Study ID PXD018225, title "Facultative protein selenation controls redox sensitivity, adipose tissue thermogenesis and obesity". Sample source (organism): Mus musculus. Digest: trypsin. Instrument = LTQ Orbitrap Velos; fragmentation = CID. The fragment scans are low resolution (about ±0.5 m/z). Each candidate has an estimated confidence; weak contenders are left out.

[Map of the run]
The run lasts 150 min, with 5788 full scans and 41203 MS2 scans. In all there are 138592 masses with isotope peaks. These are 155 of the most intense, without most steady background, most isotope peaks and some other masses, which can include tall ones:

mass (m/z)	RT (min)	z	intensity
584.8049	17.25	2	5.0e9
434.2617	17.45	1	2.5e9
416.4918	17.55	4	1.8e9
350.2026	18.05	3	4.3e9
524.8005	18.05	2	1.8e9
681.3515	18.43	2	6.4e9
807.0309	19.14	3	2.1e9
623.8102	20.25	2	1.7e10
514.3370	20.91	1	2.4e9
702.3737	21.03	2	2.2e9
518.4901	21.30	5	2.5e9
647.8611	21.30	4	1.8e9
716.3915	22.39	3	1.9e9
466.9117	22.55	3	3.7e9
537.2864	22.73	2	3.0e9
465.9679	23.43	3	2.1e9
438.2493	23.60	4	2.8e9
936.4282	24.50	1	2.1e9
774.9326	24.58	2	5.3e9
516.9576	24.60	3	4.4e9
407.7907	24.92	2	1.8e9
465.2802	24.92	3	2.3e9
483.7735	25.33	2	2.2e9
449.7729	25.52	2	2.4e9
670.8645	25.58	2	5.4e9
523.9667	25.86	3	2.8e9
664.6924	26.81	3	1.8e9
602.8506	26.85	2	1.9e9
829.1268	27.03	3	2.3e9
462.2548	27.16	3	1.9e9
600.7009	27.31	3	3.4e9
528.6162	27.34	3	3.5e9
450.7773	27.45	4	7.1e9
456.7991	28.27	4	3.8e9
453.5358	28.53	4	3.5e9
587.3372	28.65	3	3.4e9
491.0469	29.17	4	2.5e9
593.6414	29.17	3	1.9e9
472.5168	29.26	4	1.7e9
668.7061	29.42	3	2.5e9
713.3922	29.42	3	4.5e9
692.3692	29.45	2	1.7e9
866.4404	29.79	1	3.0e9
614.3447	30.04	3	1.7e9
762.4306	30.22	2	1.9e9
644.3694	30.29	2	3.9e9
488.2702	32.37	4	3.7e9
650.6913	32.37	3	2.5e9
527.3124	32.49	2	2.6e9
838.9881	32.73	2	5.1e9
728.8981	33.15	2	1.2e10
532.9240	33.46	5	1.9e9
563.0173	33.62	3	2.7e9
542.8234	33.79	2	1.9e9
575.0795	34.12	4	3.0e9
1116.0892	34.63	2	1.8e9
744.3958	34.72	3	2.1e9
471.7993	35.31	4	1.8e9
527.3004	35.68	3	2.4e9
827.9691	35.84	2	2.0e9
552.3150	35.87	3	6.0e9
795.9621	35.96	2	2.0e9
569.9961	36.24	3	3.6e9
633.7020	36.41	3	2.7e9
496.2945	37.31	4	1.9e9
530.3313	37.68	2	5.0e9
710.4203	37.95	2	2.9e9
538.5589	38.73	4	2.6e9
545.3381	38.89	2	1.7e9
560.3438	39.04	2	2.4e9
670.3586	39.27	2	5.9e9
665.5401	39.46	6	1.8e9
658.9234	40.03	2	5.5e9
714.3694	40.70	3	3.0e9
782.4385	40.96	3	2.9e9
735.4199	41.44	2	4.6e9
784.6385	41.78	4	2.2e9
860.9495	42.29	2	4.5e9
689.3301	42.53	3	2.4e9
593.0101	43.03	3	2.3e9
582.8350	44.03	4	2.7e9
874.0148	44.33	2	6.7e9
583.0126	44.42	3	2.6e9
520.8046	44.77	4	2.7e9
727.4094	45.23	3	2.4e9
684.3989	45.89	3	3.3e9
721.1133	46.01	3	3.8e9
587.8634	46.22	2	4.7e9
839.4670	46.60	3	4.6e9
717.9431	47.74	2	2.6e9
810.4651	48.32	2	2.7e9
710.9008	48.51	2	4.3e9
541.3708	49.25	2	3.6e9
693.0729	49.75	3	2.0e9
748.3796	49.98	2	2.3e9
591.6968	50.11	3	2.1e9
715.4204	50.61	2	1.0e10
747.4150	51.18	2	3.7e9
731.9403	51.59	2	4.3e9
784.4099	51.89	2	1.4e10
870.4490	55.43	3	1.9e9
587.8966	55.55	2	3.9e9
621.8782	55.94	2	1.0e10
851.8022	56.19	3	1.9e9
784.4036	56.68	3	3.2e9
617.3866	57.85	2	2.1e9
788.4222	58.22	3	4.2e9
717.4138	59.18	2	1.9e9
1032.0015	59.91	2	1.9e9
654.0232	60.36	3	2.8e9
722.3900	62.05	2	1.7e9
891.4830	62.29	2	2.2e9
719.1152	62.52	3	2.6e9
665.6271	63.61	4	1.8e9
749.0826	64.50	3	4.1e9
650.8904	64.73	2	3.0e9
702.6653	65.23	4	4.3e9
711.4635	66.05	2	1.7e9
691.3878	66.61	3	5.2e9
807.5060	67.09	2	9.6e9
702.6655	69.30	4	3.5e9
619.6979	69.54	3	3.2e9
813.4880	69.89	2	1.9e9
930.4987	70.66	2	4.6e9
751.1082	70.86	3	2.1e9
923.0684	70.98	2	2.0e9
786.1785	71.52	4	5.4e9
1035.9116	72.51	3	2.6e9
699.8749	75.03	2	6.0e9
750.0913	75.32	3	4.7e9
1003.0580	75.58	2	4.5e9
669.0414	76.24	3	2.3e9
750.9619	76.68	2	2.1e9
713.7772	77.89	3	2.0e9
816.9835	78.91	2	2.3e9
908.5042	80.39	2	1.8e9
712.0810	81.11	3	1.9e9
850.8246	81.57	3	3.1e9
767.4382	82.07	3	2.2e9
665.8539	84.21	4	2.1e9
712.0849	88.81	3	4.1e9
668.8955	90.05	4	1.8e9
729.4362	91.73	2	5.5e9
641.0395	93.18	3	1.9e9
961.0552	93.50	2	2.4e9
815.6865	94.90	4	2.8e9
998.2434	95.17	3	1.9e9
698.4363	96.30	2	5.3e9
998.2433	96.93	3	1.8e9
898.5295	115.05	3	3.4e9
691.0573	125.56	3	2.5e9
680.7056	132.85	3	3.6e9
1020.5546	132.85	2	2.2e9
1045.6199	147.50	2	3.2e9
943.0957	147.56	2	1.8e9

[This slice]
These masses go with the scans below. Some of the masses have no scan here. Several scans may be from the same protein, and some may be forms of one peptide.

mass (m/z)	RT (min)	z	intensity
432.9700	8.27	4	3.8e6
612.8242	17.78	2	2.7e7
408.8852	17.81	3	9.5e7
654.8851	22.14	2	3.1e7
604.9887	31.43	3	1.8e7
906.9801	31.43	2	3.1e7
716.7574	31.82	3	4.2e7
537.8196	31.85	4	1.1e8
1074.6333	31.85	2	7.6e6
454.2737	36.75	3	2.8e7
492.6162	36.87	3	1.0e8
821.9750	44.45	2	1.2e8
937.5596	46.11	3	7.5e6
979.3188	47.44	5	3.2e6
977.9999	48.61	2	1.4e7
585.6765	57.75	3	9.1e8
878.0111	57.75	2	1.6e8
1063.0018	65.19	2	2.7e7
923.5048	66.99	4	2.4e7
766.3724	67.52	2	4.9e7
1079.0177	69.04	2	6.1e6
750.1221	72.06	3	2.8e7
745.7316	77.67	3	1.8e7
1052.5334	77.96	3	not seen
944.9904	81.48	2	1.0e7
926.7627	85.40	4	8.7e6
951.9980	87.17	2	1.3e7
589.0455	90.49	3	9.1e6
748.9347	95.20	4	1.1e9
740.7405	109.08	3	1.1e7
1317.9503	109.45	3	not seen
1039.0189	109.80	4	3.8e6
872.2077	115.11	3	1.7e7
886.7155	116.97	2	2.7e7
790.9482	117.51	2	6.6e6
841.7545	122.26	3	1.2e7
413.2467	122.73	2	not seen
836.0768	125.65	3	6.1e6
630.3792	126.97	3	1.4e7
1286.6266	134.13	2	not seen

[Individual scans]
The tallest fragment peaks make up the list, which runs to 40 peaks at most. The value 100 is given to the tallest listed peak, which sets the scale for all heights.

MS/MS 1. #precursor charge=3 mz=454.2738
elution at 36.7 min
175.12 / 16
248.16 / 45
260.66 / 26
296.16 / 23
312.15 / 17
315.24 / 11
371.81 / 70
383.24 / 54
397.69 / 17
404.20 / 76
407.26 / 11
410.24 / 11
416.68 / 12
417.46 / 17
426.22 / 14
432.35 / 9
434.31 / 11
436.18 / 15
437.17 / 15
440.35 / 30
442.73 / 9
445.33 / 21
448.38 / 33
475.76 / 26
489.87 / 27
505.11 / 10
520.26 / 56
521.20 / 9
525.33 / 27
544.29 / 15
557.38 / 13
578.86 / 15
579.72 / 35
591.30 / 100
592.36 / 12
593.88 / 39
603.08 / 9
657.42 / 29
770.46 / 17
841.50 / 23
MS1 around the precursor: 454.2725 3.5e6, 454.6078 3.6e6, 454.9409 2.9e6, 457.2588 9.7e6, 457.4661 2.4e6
Peptide call: (tmt)-LNSLIAHAHR, 99%
Peak identities: 175.12: y1 | 260.66: y4^2 | 296.16: y5^2 | 312.15: y2 | 315.24: a1 | 383.24: y3 | 448.38: p-H2O^3 | 489.87: b7^2 | 520.26: y4 | 521.20: y4+i | 525.33: b8^2 | 544.29: b3 | 591.30: y5 | 592.36: y5+i | 593.88: b9^2 | 657.42: b4 | 770.46: b5 | 841.50: b6

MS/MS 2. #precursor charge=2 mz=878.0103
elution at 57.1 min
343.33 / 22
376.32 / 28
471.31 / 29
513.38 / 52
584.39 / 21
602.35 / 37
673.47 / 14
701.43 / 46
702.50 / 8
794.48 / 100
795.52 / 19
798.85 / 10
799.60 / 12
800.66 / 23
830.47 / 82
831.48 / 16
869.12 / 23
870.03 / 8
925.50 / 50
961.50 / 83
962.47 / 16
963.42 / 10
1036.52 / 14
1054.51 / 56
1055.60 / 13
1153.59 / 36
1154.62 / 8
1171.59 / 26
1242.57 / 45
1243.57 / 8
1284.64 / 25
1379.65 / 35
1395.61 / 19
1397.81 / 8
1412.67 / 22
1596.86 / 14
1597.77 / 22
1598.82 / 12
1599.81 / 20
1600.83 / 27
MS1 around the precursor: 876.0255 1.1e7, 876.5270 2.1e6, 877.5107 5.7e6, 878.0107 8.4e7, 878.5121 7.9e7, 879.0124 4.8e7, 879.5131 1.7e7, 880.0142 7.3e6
Peptide call: (tmt)-LQMVEMPLAHK(tmt), 99%
Peak identities: 343.33: b1 | 376.32: y1 | 471.31: b2 | 513.38: y2 | 584.39: y3 | 602.35: b3 | 673.47: a4 | 701.43: b4 | 702.50: b4+i | 794.48: y5 | 795.52: y5+i | 830.47: b5 | 831.48: b5+i | 869.12: p-H2O^2 | 925.50: y6 | 961.50: b6 | 962.47: b6+i | 1036.52: y7-H2O | 1054.51: y7 | 1055.60: y7+i | 1153.59: y8 | 1171.59: b8 | 1242.57: b9 | 1243.57: b9+i | 1284.64: y9 | 1379.65: b10 | 1412.67: y10

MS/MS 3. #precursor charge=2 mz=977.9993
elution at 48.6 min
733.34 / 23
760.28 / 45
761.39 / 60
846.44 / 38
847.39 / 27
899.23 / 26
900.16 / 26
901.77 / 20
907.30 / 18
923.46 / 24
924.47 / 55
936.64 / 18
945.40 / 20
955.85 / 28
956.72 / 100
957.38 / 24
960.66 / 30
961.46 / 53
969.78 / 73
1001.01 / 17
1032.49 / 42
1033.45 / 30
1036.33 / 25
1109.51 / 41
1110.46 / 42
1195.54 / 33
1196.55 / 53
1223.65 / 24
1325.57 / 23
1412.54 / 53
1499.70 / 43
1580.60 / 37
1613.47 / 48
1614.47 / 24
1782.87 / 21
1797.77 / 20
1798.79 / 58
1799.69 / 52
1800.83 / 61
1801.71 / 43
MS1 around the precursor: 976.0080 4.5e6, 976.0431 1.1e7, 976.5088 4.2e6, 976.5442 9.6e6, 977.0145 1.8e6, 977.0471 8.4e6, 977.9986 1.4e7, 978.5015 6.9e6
Peptide call: (tmt)-LNSSEYGELC(nem)EK(tmt), 90%
Peak identities: 733.34: y3 | 760.28: b5 | 846.44: y4 | 923.46: b6 | 957.38: y5-H2O | 969.78: p-NH3^2 | 1032.49: y6 | 1033.45: y6+i | 1109.51: b8 | 1195.54: y7

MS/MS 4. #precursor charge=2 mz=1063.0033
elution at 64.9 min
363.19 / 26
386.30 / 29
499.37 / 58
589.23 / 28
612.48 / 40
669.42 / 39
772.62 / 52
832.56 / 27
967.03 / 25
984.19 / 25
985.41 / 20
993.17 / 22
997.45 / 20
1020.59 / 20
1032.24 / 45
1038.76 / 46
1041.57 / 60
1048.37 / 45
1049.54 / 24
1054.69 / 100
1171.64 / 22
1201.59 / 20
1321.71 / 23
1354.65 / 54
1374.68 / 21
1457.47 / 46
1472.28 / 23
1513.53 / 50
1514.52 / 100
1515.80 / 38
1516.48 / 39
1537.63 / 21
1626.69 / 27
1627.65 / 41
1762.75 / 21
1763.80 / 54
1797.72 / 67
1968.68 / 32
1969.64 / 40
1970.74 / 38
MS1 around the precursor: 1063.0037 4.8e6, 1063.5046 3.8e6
Peptide call: (tmt)-VGLIGSC(nem)T(-h2o)NSSYEDMGR, 15%; or (tmt)-VGLIGSC(nem)TNSSYED(-h2o)MGR, 10%; or something unlisted, 75%
Too few site-determining ions to place the modification firmly.
Peak identities for the first candidate: 363.19: y3 | 386.30: b2 | 499.37: b3 | 589.23: y5-H2O | 612.48: b4 | 669.42: b5 | 1513.53: y13 | 1626.69: y14 | 1762.75: b14

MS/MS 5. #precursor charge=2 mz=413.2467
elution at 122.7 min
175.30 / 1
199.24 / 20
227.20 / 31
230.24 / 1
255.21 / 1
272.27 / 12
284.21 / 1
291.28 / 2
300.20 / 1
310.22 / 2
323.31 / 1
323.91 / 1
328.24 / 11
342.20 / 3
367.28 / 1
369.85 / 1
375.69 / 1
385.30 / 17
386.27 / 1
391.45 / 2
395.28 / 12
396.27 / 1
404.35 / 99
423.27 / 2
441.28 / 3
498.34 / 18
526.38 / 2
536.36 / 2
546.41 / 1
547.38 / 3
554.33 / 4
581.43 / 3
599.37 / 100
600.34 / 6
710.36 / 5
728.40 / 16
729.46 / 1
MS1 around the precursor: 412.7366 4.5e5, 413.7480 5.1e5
Peptide call: (ac)-TSLPLPR, 25%; or (ac)-TSPLLPR, 25%; or something unlisted, 50%
The peaks leave doubt about the order of one residue pair.
Peak identities for the first candidate: 272.27: y2 | 385.30: y3 | 386.27: y3+i | 404.35: p-H2O^2 | 423.27: b4-H2O | 441.28: b4 | 526.38: a5 | 536.36: b5-H2O | 554.33: b5

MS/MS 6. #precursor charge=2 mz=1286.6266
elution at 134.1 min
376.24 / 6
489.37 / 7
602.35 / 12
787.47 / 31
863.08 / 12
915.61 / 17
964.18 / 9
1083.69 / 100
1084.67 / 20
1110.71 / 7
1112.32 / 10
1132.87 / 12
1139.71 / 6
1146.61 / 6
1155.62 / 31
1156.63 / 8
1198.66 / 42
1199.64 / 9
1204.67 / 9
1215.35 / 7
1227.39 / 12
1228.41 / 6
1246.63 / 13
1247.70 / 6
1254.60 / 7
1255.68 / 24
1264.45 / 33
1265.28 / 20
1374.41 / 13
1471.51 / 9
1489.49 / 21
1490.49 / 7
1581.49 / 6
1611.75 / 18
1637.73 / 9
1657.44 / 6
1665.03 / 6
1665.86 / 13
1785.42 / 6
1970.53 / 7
Peptide call: not identified

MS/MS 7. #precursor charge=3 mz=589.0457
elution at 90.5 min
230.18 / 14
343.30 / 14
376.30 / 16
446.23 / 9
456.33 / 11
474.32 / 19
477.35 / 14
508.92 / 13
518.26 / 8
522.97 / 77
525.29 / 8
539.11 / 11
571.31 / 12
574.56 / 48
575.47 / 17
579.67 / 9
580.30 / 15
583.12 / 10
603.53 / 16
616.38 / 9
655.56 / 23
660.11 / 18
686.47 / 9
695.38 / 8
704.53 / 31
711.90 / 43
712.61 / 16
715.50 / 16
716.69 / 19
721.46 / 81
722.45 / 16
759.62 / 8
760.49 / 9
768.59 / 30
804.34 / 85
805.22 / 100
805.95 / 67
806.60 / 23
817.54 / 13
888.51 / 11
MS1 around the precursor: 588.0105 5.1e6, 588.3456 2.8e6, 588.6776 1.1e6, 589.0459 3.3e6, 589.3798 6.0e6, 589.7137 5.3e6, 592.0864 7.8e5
Peptide call: (tmt)-LLFTLARPFTK(tmt), 99%
Peak identities: 343.30: b1 | 376.30: y1 | 456.33: b2 | 477.35: y2 | 522.97: b7^2 | 571.31: b8^2 | 583.12: p-H2O^3 | 603.53: b3 | 655.56: y9^2 | 686.47: b4-H2O or b10-H2O^2 | 695.38: b10^2 | 704.53: b4 | 711.90: y10^2 | 721.46: y4 | 722.45: y4+i | 817.54: b5 | 888.51: b6

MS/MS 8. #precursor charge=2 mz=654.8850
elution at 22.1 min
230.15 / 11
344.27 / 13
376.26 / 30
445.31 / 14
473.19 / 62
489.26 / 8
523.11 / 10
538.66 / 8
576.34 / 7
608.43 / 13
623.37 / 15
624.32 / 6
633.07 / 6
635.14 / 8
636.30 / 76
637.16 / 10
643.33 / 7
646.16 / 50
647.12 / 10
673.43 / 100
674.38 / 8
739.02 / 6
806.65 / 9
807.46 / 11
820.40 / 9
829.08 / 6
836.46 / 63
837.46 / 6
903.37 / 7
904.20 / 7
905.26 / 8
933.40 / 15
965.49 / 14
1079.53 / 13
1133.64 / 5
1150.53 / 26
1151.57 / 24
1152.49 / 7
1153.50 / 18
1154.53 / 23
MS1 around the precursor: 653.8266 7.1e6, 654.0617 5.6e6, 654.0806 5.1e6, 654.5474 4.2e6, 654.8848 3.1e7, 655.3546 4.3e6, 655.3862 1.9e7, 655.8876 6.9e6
Peptide call: (tmt)-NEYPSIK(tmt), 90%
Peak identities: 344.27: b1 | 376.26: y1 | 445.31: a2 | 473.19: b2 | 489.26: y2 | 576.34: y3 | 608.43: a3 | 636.30: b3 | 637.16: b3+i | 646.16: p-H2O^2 | 673.43: y4 | 674.38: y4+i | 820.40: b5 | 836.46: y5 | 837.46: y5+i | 933.40: b6 | 965.49: y6

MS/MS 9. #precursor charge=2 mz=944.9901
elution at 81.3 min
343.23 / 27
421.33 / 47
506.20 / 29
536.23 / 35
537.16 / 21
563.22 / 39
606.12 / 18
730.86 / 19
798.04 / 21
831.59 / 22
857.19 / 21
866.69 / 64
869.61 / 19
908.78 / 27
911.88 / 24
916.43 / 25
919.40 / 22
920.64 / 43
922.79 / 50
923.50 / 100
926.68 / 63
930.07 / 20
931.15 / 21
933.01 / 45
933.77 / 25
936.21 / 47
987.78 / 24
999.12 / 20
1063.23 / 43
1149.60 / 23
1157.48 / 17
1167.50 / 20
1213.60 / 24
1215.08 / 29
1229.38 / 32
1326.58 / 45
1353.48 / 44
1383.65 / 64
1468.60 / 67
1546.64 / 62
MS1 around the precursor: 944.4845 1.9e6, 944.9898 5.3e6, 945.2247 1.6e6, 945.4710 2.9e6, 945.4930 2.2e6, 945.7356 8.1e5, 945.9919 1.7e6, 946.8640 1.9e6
Peptide call: (tmt)-LYGPSSVSFADDFVR, 99%
Peak identities: 343.23: b1 | 421.33: y3 | 506.20: b2 | 536.23: y4 | 563.22: b3 | 869.61: y7 | 936.21: p-H2O^2 | 1149.60: b9-H2O | 1167.50: b9 | 1229.38: y11 | 1326.58: y12 | 1353.48: b11 | 1383.65: y13 | 1468.60: b12 | 1546.64: y14

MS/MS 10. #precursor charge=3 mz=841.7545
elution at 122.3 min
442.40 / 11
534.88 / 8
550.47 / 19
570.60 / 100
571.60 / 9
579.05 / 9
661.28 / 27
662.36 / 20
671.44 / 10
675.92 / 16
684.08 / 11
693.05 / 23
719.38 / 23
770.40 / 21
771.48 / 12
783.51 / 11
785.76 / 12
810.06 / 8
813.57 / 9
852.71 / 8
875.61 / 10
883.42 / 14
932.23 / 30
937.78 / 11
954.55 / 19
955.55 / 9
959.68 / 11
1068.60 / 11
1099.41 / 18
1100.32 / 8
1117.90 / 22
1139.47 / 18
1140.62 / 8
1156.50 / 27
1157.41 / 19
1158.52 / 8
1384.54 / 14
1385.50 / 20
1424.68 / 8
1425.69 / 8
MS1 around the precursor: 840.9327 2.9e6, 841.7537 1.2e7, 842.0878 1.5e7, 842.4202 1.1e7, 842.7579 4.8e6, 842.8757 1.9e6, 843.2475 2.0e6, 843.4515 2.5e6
Peptide call: (tmt)-DVGGIVLANAC(nem)GPC(nem)IGQWDR, 90%
Peak identities: 442.40: b7^2 | 534.88: b9^2 | 550.47: y8^2 | 570.60: b10^2 | 661.28: y5 | 671.44: b5 | 693.05: y10^2 | 719.38: y11-H2O^2 | 770.40: b6 | 771.48: b6+i | 785.76: y12^2 | 875.61: b14^2 | 883.42: b7 | 932.23: b15^2 | 954.55: b8 | 955.55: b8+i | 1068.60: b9 | 1099.41: y8 | 1100.32: y8+i | 1117.90: b18^2 | 1139.47: y9-NH3 | 1140.62: y9-NH3+i | 1156.50: y9 | 1157.41: y9+i | 1384.54: y10 | 1424.68: b12 | 1425.69: b12+i

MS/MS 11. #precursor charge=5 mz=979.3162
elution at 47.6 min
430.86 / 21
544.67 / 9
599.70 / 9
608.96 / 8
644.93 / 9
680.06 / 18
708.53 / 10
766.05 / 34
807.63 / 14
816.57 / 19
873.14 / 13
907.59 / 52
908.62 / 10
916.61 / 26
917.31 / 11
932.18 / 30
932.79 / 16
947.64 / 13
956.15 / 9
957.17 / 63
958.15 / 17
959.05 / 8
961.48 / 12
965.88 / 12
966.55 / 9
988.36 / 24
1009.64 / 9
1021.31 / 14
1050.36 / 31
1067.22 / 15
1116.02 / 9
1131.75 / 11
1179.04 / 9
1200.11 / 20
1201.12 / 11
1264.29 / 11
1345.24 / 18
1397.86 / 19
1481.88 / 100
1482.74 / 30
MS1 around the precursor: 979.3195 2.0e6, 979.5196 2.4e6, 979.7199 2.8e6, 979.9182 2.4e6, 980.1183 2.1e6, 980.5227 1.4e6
Peptide call: (tmt)-TK(tmt)GDTPASAAGDTLSVPAPAVQHEDTIK(tmt)TEC(nem)PNTNEGK(tmt), 99%
Peak identities: 430.86: b4^2 | 680.06: b10^2 | 708.53: b11^2 | 766.05: b12^2 | 816.57: b13^2 | 873.14: b14^2 | 907.59: b15-H2O^2 | 916.61: b15^2 | 932.18: y20^3 | 961.48: b5 | 965.88: b16^2 | 988.36: y7 | 1009.64: y13^2 | 1021.31: y23^3 | 1050.36: y24^3 or b18^2 | 1067.22: y14^2 | 1131.75: y15^2 | 1179.04: y28^3 | 1200.11: y16^2 | 1264.29: y17^2 | 1345.24: y34^3 or y9 | 1397.86: y20^2 | 1481.88: y22^2

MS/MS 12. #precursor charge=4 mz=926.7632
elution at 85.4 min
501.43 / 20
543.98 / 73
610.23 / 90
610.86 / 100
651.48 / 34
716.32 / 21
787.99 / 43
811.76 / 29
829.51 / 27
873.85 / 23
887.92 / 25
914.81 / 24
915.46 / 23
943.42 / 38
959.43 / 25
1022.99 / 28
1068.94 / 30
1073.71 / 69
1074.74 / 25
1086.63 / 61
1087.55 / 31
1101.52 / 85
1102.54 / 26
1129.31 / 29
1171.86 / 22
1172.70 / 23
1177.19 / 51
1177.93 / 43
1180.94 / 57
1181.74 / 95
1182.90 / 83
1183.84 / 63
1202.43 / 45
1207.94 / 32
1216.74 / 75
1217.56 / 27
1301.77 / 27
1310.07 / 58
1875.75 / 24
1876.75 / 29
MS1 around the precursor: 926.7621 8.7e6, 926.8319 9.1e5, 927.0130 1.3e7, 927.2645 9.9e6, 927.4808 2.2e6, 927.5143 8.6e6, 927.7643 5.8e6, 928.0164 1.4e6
Peptide call: (tmt)-SALQSINE(me)WASQTTDGK(tmt)LPEVTK(tmt)DVER, 90%
Peak identities: 501.43: b3 | 543.98: b8^2 | 651.48: y9^2 | 716.32: b5 or y15^3 | 787.99: y17^3 | 811.76: y18^3 | 829.51: b6 | 873.85: y19^3 | 943.42: b7 | 959.43: y21^3 or y6-NH3 | 1022.99: y14^2 | 1068.94: y24^3 | 1073.71: y15^2 | 1086.63: b8 | 1087.55: b8+i | 1101.52: b24^3 | 1180.94: y17^2 | 1202.43: b18^2 | 1216.74: y18^2 | 1301.77: y9 | 1310.07: y19^2 | 1875.75: b15 | 1876.75: b15+i

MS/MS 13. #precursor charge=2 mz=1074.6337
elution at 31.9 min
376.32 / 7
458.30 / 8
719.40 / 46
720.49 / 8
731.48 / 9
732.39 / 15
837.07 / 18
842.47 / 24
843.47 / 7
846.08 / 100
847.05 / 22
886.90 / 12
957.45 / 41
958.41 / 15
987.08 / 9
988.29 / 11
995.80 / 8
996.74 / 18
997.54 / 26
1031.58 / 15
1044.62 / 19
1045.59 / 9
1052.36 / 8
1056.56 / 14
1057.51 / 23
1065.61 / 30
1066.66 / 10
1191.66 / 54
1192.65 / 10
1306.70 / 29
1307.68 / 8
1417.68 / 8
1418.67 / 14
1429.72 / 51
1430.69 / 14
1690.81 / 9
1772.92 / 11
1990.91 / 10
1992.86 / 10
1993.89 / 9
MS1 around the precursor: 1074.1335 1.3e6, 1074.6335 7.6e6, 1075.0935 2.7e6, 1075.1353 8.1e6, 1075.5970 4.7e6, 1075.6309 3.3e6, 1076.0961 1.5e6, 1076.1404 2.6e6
Peptide call: (tmt)-LDLRDDK(tmt)DTIEK(tmt), 90%
Peak identities: 376.32: y1 | 458.30: b2 | 719.40: y4 | 720.49: y4+i | 837.07: y10-H2O^2 | 842.47: b5 | 843.47: b5+i | 846.08: y10^2 | 886.90: b11^2 | 957.45: b6 | 958.41: b6+i | 1065.61: p-H2O^2 | 1191.66: y6 | 1192.65: y6+i | 1306.70: y7 | 1307.68: y7+i | 1429.72: b8 | 1430.69: b8+i | 1690.81: y10 | 1772.92: b11

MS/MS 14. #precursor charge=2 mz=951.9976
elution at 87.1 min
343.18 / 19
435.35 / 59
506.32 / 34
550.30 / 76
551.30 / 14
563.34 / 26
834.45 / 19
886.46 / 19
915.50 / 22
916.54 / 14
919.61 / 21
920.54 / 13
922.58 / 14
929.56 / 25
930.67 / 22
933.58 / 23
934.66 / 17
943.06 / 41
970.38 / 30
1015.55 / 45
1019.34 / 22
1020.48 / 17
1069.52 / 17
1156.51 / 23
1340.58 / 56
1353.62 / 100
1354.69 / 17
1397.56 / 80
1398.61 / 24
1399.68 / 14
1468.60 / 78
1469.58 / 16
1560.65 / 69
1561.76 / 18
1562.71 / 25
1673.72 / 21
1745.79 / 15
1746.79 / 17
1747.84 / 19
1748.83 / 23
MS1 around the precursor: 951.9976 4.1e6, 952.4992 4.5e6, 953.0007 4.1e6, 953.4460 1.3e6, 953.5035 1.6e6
Relative to scan 9, the neutral mass is about 14.02 Da heavier. Recurring here: scan 9's b1, b2, b3, b11 and b12. Moved by the same mass: scan 9's y3 to 435.35, y4 to 550.30, y12 to 1340.58, y13 to 1397.56, y14 to 1560.65.
Peptide call: (tmt)-LYGPSSVSFADDFVR(me), 85%; or something unlisted, 15%
Peak identities: 343.18: b1 | 435.35: y3 | 506.32: b2 | 550.30: y4 | 551.30: y4+i | 563.34: b3 | 834.45: b6 | 915.50: b7-H2O | 916.54: b7-H2O+i | 933.58: b7 | 934.66: b7+i | 943.06: p-H2O^2 | 970.38: y8 | 1069.52: y9 | 1156.51: y10 | 1340.58: y12 | 1353.62: b11 | 1354.69: b11+i | 1397.56: y13 | 1398.61: y13+i | 1468.60: b12 | 1469.58: b12+i | 1560.65: y14 | 1561.76: y14+i

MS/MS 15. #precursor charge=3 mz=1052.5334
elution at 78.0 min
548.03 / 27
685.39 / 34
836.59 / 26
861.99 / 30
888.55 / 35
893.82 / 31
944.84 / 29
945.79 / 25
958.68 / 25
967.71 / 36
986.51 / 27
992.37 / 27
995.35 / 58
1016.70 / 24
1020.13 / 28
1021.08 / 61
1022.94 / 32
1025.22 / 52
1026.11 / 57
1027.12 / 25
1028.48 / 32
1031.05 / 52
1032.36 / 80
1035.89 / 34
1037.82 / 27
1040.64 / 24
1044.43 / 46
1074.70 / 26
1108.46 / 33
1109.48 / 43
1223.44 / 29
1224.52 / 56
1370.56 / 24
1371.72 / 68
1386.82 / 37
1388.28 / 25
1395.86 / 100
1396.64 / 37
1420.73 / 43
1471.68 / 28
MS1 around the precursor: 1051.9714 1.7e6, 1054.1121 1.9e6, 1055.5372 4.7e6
Peptide call: (tmt)-HPNGTQETILLNHTFN(deam)ETQIEWFR, 40%; or (tmt)-HPNGTQETILLNHTFNETQ(deam)IEWFR, 10%; or something unlisted, 50%
Too few site-determining ions to place the modification firmly.
Peak identities for the first candidate: 548.03: b8^2 | 861.99: y13^2 | 893.82: b14^2 | 1108.46: y8 | 1223.44: y9 | 1370.56: y10 | 1471.68: y11

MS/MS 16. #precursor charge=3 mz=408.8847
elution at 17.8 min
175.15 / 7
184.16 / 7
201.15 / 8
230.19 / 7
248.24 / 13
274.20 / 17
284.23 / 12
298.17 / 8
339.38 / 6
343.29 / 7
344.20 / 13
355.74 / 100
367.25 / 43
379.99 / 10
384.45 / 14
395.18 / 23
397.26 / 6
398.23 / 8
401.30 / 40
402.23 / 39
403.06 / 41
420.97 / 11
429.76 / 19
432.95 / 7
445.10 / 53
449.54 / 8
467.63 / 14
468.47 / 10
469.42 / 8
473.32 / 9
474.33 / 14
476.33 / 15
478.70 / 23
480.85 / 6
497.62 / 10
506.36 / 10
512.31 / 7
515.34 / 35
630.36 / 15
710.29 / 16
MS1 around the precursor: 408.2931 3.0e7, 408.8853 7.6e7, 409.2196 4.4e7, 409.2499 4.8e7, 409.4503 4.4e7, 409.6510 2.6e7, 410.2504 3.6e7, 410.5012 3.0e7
Peptide call: (tmt)-HC(nem)DLQVR, 98%
Peak identities: 175.15: y1 | 184.16: b1^2 | 274.20: y2 | 298.17: b2^2 | 339.38: a1 | 355.74: b3^2 | 367.25: b1 | 402.23: y3 | 403.06: p-H2O^3 | 429.76: y6^2 | 476.33: b5^2 | 515.34: y4 | 630.36: y5 | 710.29: b3

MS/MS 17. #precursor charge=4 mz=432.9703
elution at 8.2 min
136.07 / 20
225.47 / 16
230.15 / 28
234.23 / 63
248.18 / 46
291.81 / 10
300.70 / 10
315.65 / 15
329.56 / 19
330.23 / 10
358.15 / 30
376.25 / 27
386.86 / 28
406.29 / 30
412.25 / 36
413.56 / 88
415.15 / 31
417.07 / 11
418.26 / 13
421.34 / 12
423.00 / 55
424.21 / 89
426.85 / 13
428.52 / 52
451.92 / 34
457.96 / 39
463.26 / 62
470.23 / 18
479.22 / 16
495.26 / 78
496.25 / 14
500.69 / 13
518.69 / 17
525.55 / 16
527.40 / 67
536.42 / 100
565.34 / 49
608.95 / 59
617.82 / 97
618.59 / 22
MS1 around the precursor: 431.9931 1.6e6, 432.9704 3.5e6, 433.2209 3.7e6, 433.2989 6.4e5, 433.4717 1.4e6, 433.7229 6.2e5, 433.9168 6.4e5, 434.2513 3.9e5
Peptide call: (tmt)-QHYNC(nem)EHSK(tmt), 99%
Peak identities: 136.07: Imm-Y | 248.18: b2^2 | 300.70: y3^2 | 329.56: b3^2 | 376.25: y1 | 386.86: b4^2 | 412.25: y7^3 | 423.00: b7^3 | 428.52: p-H2O^4 | 457.96: y8^3 | 463.26: y2 | 479.22: y5^2 | 495.26: b2 | 496.25: b2+i | 500.69: b5^2 | 536.42: y6^2 | 565.34: b6^2 | 617.82: y7^2

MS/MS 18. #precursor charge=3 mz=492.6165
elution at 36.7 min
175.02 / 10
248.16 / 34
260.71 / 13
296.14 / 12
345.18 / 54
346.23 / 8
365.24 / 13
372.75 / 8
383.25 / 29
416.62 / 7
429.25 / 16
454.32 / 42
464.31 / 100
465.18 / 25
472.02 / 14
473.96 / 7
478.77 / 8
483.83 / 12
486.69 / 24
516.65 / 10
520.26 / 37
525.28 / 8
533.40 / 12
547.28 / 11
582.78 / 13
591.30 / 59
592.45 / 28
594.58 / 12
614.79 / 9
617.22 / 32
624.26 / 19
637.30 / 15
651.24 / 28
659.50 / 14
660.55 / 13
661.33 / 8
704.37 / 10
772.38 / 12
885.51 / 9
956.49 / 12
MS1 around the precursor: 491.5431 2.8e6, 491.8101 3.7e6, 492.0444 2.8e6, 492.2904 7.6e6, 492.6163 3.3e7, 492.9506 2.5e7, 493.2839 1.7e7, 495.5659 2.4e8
Compared with scan 1, the neutral mass is about 115.03 Da heavier. Recurring here: scan 1's y1, y3, y4, y4^2, y5 and y5^2. Moved by the same mass, divided by the ion's charge: that scan's b3 to 659.50 (b4 here), b4 to 772.38 (b5 here), b5 to 885.51 (b6 here), b6 to 956.49 (b7 here), b7^2 to 547.28 (b8^2 here).
Peptide call: (tmt)-DLNSLIAHAHR, 99%
Peak identities: 175.02: y1 | 260.71: y4^2 | 296.14: y5^2 | 345.18: b1 | 365.24: y3-H2O | 383.25: y3 | 478.77: b7^2 | 486.69: p-H2O^3 | 520.26: y4 | 547.28: b8^2 | 582.78: b9^2 | 591.30: y5 | 592.45: y5+i | 651.24: b10^2 | 659.50: b4 | 704.37: y6 | 772.38: b5 | 885.51: b6 | 956.49: b7

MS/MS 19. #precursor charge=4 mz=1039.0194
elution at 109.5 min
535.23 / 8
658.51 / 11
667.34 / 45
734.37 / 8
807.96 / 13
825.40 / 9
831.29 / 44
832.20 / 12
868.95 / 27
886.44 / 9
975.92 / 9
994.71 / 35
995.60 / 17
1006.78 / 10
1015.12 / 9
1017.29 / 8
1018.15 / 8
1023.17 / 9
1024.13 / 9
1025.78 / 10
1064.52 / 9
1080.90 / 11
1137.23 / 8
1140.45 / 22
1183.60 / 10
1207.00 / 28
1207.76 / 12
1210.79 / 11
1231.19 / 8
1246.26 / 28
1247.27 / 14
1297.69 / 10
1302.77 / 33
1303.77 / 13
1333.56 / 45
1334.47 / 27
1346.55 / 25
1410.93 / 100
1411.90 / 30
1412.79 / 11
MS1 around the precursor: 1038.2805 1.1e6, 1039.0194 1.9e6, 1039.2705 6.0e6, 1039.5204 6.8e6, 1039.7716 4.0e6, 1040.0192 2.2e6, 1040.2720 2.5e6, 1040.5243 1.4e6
Peptide call: (tmt)-QQWITPFTNGDK(tmt)IGC(nem)FALSEPGN(deam)GSDAGAASTTAR, 85%; or something unlisted, 15%
Peak identities: 535.23: y5 | 667.34: y15^2 | 734.37: y8 | 886.44: b5 | 994.71: b13^2 | 1023.17: b14^2 | 1064.52: y12 | 1137.23: b15^2 | 1140.45: y23^2 | 1210.79: b16^2 | 1246.26: b17^2 | 1302.77: b18^2 | 1333.56: y15 | 1334.47: y15+i | 1346.55: b19^2 | 1410.93: b20^2

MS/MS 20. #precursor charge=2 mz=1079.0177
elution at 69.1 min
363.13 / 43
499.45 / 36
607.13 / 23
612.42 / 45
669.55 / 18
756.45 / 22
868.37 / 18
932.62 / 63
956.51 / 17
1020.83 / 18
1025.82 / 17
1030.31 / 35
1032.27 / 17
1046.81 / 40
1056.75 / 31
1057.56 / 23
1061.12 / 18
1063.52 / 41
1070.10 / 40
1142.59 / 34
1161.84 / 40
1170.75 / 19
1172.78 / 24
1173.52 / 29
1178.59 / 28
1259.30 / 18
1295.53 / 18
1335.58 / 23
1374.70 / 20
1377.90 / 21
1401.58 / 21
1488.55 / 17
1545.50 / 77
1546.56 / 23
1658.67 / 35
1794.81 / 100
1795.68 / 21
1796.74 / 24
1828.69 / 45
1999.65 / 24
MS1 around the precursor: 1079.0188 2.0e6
Peptide call: (tmt)-VGLIGSC(nem)TNSSYE(me)DMGR, 30%; or something unlisted, 70%
Peak identities: 363.13: y3 | 499.45: b3 | 612.42: b4 | 669.55: b5 | 756.45: b6 | 956.51: a7 | 1070.10: p-H2O^2 | 1173.52: y10 | 1401.58: y11 | 1488.55: y12 | 1545.50: y13 | 1546.56: y13+i | 1658.67: y14 | 1794.81: b14 | 1795.68: b14+i | 1828.69: y16

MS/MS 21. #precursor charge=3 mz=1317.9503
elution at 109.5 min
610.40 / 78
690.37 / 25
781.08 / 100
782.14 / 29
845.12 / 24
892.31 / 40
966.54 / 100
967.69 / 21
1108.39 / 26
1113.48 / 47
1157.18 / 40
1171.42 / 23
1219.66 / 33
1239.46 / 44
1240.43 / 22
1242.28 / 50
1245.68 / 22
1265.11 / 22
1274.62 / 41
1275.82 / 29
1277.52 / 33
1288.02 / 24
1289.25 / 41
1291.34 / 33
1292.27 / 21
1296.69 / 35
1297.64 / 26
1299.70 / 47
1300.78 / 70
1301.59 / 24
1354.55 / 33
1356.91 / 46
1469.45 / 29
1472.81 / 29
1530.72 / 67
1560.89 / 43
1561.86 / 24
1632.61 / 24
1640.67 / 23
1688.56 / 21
Peptide call: (tmt)-K(tmt)QGFQGDLLDGAQDYMSGLDDMTDSDSC(nem)LSR, 90%
Peak identities: 610.40: b7^2 | 690.37: y5 | 781.08: b10^2 | 845.12: b12^2 | 892.31: y7 | 966.54: b14^2 | 1108.39: y9 | 1113.48: b16^2 | 1157.18: b17^2 | 1219.66: b7 | 1239.46: y10 | 1240.43: y10+i | 1242.28: b19^2 | 1299.70: b20^2 | 1354.55: y11 | 1356.91: b21^2 | 1469.45: y12 | 1530.72: b24^2 | 1560.89: b10 | 1561.86: b10+i

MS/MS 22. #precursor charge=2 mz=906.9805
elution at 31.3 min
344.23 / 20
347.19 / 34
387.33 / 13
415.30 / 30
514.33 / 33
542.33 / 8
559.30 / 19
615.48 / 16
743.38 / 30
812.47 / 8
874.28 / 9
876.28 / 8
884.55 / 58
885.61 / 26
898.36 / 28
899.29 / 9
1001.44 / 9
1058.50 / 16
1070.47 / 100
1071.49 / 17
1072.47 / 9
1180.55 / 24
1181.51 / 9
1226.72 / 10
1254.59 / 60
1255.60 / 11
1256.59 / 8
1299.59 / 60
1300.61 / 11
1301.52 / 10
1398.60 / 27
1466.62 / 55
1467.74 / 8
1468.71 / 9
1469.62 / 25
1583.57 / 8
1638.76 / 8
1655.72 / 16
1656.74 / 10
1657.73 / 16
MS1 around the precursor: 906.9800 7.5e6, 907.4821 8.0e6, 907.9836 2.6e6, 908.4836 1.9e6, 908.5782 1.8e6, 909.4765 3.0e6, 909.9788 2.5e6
Peptide call: (tmt)-NAVTQE(-h2o)FGPVPDTAR, 90%
Peak identities: 344.23: b1 | 347.19: y3 | 387.33: a2 | 415.30: b2 | 514.33: b3 | 542.33: y5-NH3 | 559.30: y5 | 615.48: b4 | 743.38: b5 | 812.47: y8 | 1001.44: b7 | 1058.50: b8 | 1070.47: y10 | 1071.49: y10+i | 1180.55: y11-H2O | 1181.51: y11-H2O+i | 1226.72: a10 | 1254.59: b10 | 1255.60: b10+i | 1299.59: y12 | 1300.61: y12+i | 1398.60: y13 | 1466.62: b12 | 1467.74: b12+i | 1469.62: y14 | 1638.76: b14

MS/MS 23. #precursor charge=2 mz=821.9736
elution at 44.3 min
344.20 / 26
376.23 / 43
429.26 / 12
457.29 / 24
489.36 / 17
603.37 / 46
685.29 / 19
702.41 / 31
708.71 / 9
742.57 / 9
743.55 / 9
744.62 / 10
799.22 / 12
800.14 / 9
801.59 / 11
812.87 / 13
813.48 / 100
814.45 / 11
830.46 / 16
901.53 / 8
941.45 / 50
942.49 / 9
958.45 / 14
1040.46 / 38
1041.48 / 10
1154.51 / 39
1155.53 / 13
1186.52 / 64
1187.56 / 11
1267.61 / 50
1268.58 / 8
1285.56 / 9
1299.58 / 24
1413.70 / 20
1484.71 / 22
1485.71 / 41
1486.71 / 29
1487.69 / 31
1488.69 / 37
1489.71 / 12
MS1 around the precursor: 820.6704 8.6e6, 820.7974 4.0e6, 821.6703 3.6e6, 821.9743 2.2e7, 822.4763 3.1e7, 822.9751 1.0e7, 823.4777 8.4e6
Peptide call: (tmt)-NIC(nem)QQVNIK(tmt), 99%
Peak identities: 344.20: b1 | 376.23: y1 | 429.26: a2 | 457.29: b2 | 489.36: y2 | 603.37: y3 | 685.29: b3 | 702.41: y4 | 812.87: p-H2O^2 | 830.46: y5 | 941.45: b5 | 942.49: b5+i | 958.45: y6 | 1040.46: b6 | 1041.48: b6+i | 1154.51: b7 | 1155.53: b7+i | 1186.52: y7 | 1187.56: y7+i | 1267.61: b8 | 1268.58: b8+i | 1299.58: y8

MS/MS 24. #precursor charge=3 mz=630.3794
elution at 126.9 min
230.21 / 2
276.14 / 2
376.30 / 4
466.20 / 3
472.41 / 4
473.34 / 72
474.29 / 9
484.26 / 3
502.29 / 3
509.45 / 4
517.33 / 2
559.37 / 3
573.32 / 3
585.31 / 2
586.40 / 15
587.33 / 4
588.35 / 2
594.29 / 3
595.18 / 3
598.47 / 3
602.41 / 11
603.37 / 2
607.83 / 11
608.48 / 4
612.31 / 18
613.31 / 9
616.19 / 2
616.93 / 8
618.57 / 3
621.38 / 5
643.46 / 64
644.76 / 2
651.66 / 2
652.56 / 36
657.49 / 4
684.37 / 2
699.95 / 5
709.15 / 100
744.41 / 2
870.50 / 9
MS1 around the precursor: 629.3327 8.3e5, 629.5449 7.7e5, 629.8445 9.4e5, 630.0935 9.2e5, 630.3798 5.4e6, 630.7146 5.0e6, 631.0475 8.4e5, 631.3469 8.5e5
Peptide call: (tmt)-IDLLGEFQSALPK(tmt), 99%
Peak identities: 376.30: y1 | 473.34: y2 | 474.29: y2+i | 509.45: b7^2 | 573.32: b8^2 | 586.40: y3 | 587.33: y3+i | 607.83: b9-H2O^2 | 616.93: b9^2 | 643.46: b10-H2O^2 | 652.56: b10^2 | 657.49: y4 | 684.37: b4 | 699.95: b11-H2O^2 | 709.15: b11^2 | 744.41: y5 | 870.50: b6

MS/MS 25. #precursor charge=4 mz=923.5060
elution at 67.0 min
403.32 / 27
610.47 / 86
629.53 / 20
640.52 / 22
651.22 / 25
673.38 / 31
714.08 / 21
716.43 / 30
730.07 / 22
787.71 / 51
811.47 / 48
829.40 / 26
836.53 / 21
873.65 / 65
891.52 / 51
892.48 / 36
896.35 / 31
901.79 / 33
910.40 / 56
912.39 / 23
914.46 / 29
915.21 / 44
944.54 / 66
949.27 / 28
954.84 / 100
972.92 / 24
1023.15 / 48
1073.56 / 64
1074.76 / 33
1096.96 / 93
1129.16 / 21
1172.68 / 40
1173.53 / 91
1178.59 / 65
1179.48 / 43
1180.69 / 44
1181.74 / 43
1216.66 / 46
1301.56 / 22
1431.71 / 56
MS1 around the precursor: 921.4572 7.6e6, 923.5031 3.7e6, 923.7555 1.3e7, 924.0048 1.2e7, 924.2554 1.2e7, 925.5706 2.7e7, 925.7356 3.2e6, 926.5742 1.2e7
Against scan 12, the neutral mass is about 13.03 Da lighter. The peaks in common include that scan's b6, y9, y9^2, y14^2, y18^2 and y19^3. Shifted by that mass, divided by the ion's charge: that scan's b24^3 to 1096.96.
Peptide call: (tmt)-SALQSIN(deam)EWASQTTDGK(tmt)LPEVTK(tmt)DVER, 95%
Peak identities: 403.32: y3 | 629.53: b4 | 651.22: y9^2 | 716.43: b5 | 811.47: y18^3 or b6-H2O | 829.40: b6 | 873.65: y19^3 | 915.21: y12^2 | 944.54: b7 | 949.27: y21-H2O^3 or y21-NH3^3 | 954.84: y21^3 | 972.92: y13^2 | 1023.15: y14^2 | 1073.56: b8 or y15^2 | 1096.96: b24^3 | 1216.66: y18^2 | 1301.56: y9 | 1431.71: y21^2

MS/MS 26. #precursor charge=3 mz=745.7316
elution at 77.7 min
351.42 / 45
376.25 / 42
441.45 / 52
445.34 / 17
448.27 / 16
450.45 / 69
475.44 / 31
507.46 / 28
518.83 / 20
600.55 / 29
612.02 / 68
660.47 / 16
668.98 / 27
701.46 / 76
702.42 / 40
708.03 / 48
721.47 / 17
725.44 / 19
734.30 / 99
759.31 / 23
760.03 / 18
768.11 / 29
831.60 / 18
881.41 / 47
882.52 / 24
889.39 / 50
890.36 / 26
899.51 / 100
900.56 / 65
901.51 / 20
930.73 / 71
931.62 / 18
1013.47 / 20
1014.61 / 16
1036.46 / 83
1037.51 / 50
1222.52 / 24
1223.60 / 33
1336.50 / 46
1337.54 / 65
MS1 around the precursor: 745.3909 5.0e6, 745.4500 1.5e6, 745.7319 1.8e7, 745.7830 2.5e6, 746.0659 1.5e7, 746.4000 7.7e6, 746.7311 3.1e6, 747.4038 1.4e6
Peptide call: (tmt)-TDNSEIFWNPTPDIK(tmt), 90%
Peak identities: 351.42: y4^2 | 376.25: y1 | 445.34: b6^2 | 450.45: y6^2 | 507.46: y7^2 | 518.83: b7^2 | 600.55: y8^2 | 612.02: b8^2 | 668.98: b9^2 | 701.46: y4 | 702.42: y4+i | 721.47: y10-H2O^2 | 768.11: b11^2 | 889.39: b6 | 890.36: b6+i | 899.51: y6 | 900.56: y6+i | 930.73: b14^2 | 1013.47: y7 | 1014.61: y7+i | 1036.46: b7 | 1037.51: b7+i | 1222.52: b8 | 1336.50: b9

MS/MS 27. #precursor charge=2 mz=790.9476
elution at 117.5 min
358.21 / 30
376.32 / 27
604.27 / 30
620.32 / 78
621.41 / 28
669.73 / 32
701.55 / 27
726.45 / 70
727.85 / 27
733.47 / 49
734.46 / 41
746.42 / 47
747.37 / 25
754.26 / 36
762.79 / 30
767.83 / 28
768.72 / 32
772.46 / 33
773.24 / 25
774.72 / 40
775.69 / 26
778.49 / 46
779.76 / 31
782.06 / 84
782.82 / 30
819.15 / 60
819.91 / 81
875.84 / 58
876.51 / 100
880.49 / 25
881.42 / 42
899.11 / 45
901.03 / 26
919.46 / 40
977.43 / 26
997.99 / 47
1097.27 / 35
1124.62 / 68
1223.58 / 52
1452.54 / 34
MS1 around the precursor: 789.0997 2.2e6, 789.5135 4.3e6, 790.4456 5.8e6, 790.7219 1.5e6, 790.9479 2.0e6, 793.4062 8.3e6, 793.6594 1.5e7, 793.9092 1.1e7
Peptide call: unassigned

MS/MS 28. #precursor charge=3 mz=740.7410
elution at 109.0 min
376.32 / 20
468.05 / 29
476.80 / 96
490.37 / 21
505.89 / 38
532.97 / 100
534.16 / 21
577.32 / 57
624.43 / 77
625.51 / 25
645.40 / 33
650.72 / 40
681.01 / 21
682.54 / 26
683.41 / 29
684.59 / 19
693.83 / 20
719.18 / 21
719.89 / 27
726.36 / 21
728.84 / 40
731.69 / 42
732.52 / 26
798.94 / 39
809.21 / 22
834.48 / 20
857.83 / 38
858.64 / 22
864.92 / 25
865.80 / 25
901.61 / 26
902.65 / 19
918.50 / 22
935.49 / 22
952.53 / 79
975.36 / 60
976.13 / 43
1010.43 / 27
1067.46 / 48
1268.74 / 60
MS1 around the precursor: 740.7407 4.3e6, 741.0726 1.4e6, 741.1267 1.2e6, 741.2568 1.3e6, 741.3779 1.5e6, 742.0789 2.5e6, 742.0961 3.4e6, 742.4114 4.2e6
Peptide call: (tmt)-Q(-nh3)GLLPLTFADPSDYNK(tmt), 35%; or something unlisted, 65%
Peak identities: 376.32: y1 | 476.80: y6^2 | 490.37: y2 | 532.97: b8-H2O^2 | 577.32: b9^2 | 624.43: b4 | 625.51: b4+i | 683.41: b11^2 | 693.83: y10^2 | 798.94: y12^2 | 834.48: b6 | 865.80: b14^2 | 918.50: b7-NH3 | 935.49: b7 or y6-NH3 | 952.53: y6 | 1067.46: y7 | 1268.74: b10

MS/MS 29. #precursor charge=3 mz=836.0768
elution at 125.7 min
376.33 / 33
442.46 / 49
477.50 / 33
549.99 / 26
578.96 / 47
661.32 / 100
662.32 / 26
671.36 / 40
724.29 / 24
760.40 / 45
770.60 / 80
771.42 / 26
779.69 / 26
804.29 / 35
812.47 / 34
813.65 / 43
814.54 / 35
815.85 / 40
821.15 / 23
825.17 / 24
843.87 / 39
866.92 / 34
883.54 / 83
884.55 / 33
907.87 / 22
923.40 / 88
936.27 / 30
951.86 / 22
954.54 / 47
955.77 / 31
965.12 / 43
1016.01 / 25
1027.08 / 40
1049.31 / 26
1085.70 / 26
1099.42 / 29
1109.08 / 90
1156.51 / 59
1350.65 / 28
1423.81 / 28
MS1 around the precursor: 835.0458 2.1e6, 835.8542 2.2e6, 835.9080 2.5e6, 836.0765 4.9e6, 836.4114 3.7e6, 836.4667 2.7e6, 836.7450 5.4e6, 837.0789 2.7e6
Peptide call: (tmt)-DVGGIVLAN(-nh3)AC(nem)GPC(nem)IGQWDR, 40%; or something unlisted, 60%
Peak identities: 578.96: y9^2 | 661.32: y5 | 662.32: y5+i | 671.36: b5 | 770.60: b6 | 771.42: b6+i | 812.47: y13^2 | 866.92: b14^2 | 883.54: b7 | 884.55: b7+i | 923.40: b15^2 | 951.86: b16^2 | 954.54: b8 | 1016.01: b17^2 | 1099.42: y8 | 1109.08: b18^2 | 1156.51: y9 | 1350.65: b11

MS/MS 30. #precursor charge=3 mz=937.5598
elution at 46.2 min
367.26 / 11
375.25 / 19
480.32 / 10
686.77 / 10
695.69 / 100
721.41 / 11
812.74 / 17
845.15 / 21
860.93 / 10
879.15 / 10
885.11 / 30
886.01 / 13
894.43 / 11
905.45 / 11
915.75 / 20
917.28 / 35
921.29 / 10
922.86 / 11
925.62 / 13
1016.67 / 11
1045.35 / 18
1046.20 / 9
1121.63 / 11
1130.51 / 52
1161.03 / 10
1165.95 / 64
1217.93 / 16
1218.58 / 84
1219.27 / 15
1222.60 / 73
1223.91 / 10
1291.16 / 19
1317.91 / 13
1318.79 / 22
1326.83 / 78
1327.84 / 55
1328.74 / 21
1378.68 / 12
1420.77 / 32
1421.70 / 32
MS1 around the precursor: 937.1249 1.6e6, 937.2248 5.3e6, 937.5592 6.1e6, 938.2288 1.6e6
Peptide call: (tmt)-HLAGLGLTEAIDK(tmt)NK(tmt)ADLSR as its M+1 isotope, 98%
Peak identities: 367.26: b1 | 375.25: y3 | 480.32: b2 | 695.69: y8^2 | 721.41: b5 | 812.74: b17^3 | 845.15: y11^2 | 1016.67: y14^2 | 1045.35: y15^2 | 1121.63: b9 | 1130.51: y17^2 | 1161.03: b16^2 | 1165.95: y18^2 | 1218.58: b17^2 | 1222.60: y19^2 | 1420.77: b12 | 1421.70: b12+i

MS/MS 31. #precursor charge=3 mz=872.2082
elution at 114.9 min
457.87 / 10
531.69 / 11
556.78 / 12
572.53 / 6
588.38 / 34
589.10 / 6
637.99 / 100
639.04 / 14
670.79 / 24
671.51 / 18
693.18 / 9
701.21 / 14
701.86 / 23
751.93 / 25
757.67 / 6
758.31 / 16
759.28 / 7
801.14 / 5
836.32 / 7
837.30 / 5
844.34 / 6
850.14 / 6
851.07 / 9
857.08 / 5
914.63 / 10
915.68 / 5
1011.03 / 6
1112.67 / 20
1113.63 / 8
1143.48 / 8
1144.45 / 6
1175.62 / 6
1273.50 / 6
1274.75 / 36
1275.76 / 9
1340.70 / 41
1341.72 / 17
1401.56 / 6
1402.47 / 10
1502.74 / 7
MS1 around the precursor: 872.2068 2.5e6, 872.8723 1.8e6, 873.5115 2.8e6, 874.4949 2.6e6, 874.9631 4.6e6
Peptide call: (tmt)-K(tmt)GISAFLVPMPTPGLTLGK(tmt), 90%
Peak identities: 457.87: y7^2 | 531.69: b6^2 | 556.78: y9^2 | 588.38: b7^2 | 637.99: b8^2 | 670.79: y11^2 | 751.93: b10^2 | 851.07: b12^2 | 914.63: y7 | 1112.67: y9 | 1113.63: y9+i | 1175.62: b7 | 1274.75: b8 | 1275.76: b8+i | 1340.70: y11 | 1341.72: y11+i | 1502.74: b10

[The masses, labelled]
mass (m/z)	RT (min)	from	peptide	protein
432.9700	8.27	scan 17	(tmt)-QHYNC(nem)EHSK(tmt)	Serpinh1
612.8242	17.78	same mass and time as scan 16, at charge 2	(tmt)-HC(nem)DLQVR	Eif3a
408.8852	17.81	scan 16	(tmt)-HC(nem)DLQVR	Eif3a
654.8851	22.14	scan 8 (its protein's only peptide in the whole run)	(tmt)-NEYPSIK(tmt)	Npc2 (rests on one peptide)
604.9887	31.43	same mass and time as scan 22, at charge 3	(tmt)-NAVTQE(-h2o)FGPVPDTAR	Aco2
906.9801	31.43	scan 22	(tmt)-NAVTQE(-h2o)FGPVPDTAR	Aco2
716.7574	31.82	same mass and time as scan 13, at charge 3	(tmt)-LDLRDDK(tmt)DTIEK(tmt)	Rac1 (or a close relative)
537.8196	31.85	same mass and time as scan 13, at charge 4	(tmt)-LDLRDDK(tmt)DTIEK(tmt)	Rac1 (or a close relative)
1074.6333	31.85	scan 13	(tmt)-LDLRDDK(tmt)DTIEK(tmt)	Rac1 (or a close relative)
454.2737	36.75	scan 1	(tmt)-LNSLIAHAHR	Immt
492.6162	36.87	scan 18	(tmt)-DLNSLIAHAHR	Immt
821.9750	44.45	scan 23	(tmt)-NIC(nem)QQVNIK(tmt)	Eif3a
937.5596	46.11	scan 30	(tmt)-HLAGLGLTEAIDK(tmt)NK(tmt)ADLSR as its M+1 isotope	Serpinh1
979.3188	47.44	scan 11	(tmt)-TK(tmt)GDTPASAAGDTLSVPAPAVQHEDTIK(tmt)TEC(nem)PNTNEGK(tmt)	a variant or close relative of Immt
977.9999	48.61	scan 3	(tmt)-LNSSEYGELC(nem)EK(tmt)	Tmem129
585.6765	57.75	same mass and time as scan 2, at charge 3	(tmt)-LQMVEMPLAHK(tmt)	Serpinh1
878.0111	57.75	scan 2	(tmt)-LQMVEMPLAHK(tmt)	Serpinh1
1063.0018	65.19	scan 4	(tmt)-VGLIGSC(nem)T(-h2o)NSSYEDMGR (only a guess)	Aco2, if the peptide is right
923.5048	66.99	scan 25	(tmt)-SALQSIN(deam)EWASQTTDGK(tmt)LPEVTK(tmt)DVER	Serpinh1
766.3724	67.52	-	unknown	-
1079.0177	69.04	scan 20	(tmt)-VGLIGSC(nem)TNSSYE(me)DMGR (only a guess)	Aco2, if the peptide is right
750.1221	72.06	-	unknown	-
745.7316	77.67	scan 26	(tmt)-TDNSEIFWNPTPDIK(tmt)	Osbpl8
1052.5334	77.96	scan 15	(tmt)-HPNGTQETILLNHTFN(deam)ETQIEWFR (only a guess)	Aco2, if the peptide is right
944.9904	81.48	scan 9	(tmt)-LYGPSSVSFADDFVR	Serpinh1
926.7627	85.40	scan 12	(tmt)-SALQSINE(me)WASQTTDGK(tmt)LPEVTK(tmt)DVER	Serpinh1
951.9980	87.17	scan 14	(tmt)-LYGPSSVSFADDFVR(me)	Serpinh1
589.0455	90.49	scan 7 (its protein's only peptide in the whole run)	(tmt)-LLFTLARPFTK(tmt)	Wwox (rests on one peptide)
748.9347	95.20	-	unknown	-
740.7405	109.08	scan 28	(tmt)-Q(-nh3)GLLPLTFADPSDYNK(tmt) (only a guess)	Aco2, if the peptide is right
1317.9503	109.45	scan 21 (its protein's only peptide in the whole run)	(tmt)-K(tmt)QGFQGDLLDGAQDYMSGLDDMTDSDSC(nem)LSR	Zeb2 (rests on one peptide)
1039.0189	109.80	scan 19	(tmt)-QQWITPFTNGDK(tmt)IGC(nem)FALSEPGN(deam)GSDAGAASTTAR	Acads
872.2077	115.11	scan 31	(tmt)-K(tmt)GISAFLVPMPTPGLTLGK(tmt)	Acads
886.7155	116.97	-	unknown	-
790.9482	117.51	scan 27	unknown	-
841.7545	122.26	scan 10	(tmt)-DVGGIVLANAC(nem)GPC(nem)IGQWDR	Aco2
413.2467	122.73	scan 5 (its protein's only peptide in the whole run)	(ac)-TSLPLPR (only a guess)	Nedd4l, if the peptide is right (rests on one peptide)
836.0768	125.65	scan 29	(tmt)-DVGGIVLAN(-nh3)AC(nem)GPC(nem)IGQWDR (only a guess)	Aco2, if the peptide is right
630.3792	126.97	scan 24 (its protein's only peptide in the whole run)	(tmt)-IDLLGEFQSALPK(tmt)	Isg20l2 (rests on one peptide)
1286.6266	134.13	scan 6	unknown	-

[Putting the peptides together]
- Scans 1, 11 and 18: 3 peptides of MICOS complex subunit Mic60 (Immt, Q8CAQ8) or of its close relatives.
- Scans 2, 9, 12, 14, 17, 25 and 30: 5 peptides of Serpin H1 (Serpinh1, P19324). These scans cover residues 133-147, 151-159, 167-193, 252-262 and 319-338 of its 417 residues.
- Scans 10 and 22: 2 peptides of Aconitate hydratase, mitochondrial (Aco2, Q99KI0). These scans cover residues 438-457 and 634-648 of its 780 residues. Scans 4, 15, 20, 28 and 29 may belong here too.
- Scans 16 and 23: 2 peptides of Eukaryotic translation initiation factor 3 subunit A (Eif3a, P23116). These scans cover residues 76-84 and 477-483 of its 1344 residues.
- Scans 19 and 31: 2 peptides of Short-chain specific acyl-CoA dehydrogenase, mitochondrial (Acads, Q07417). These scans cover residues 137-171 and 208-226 of its 412 residues.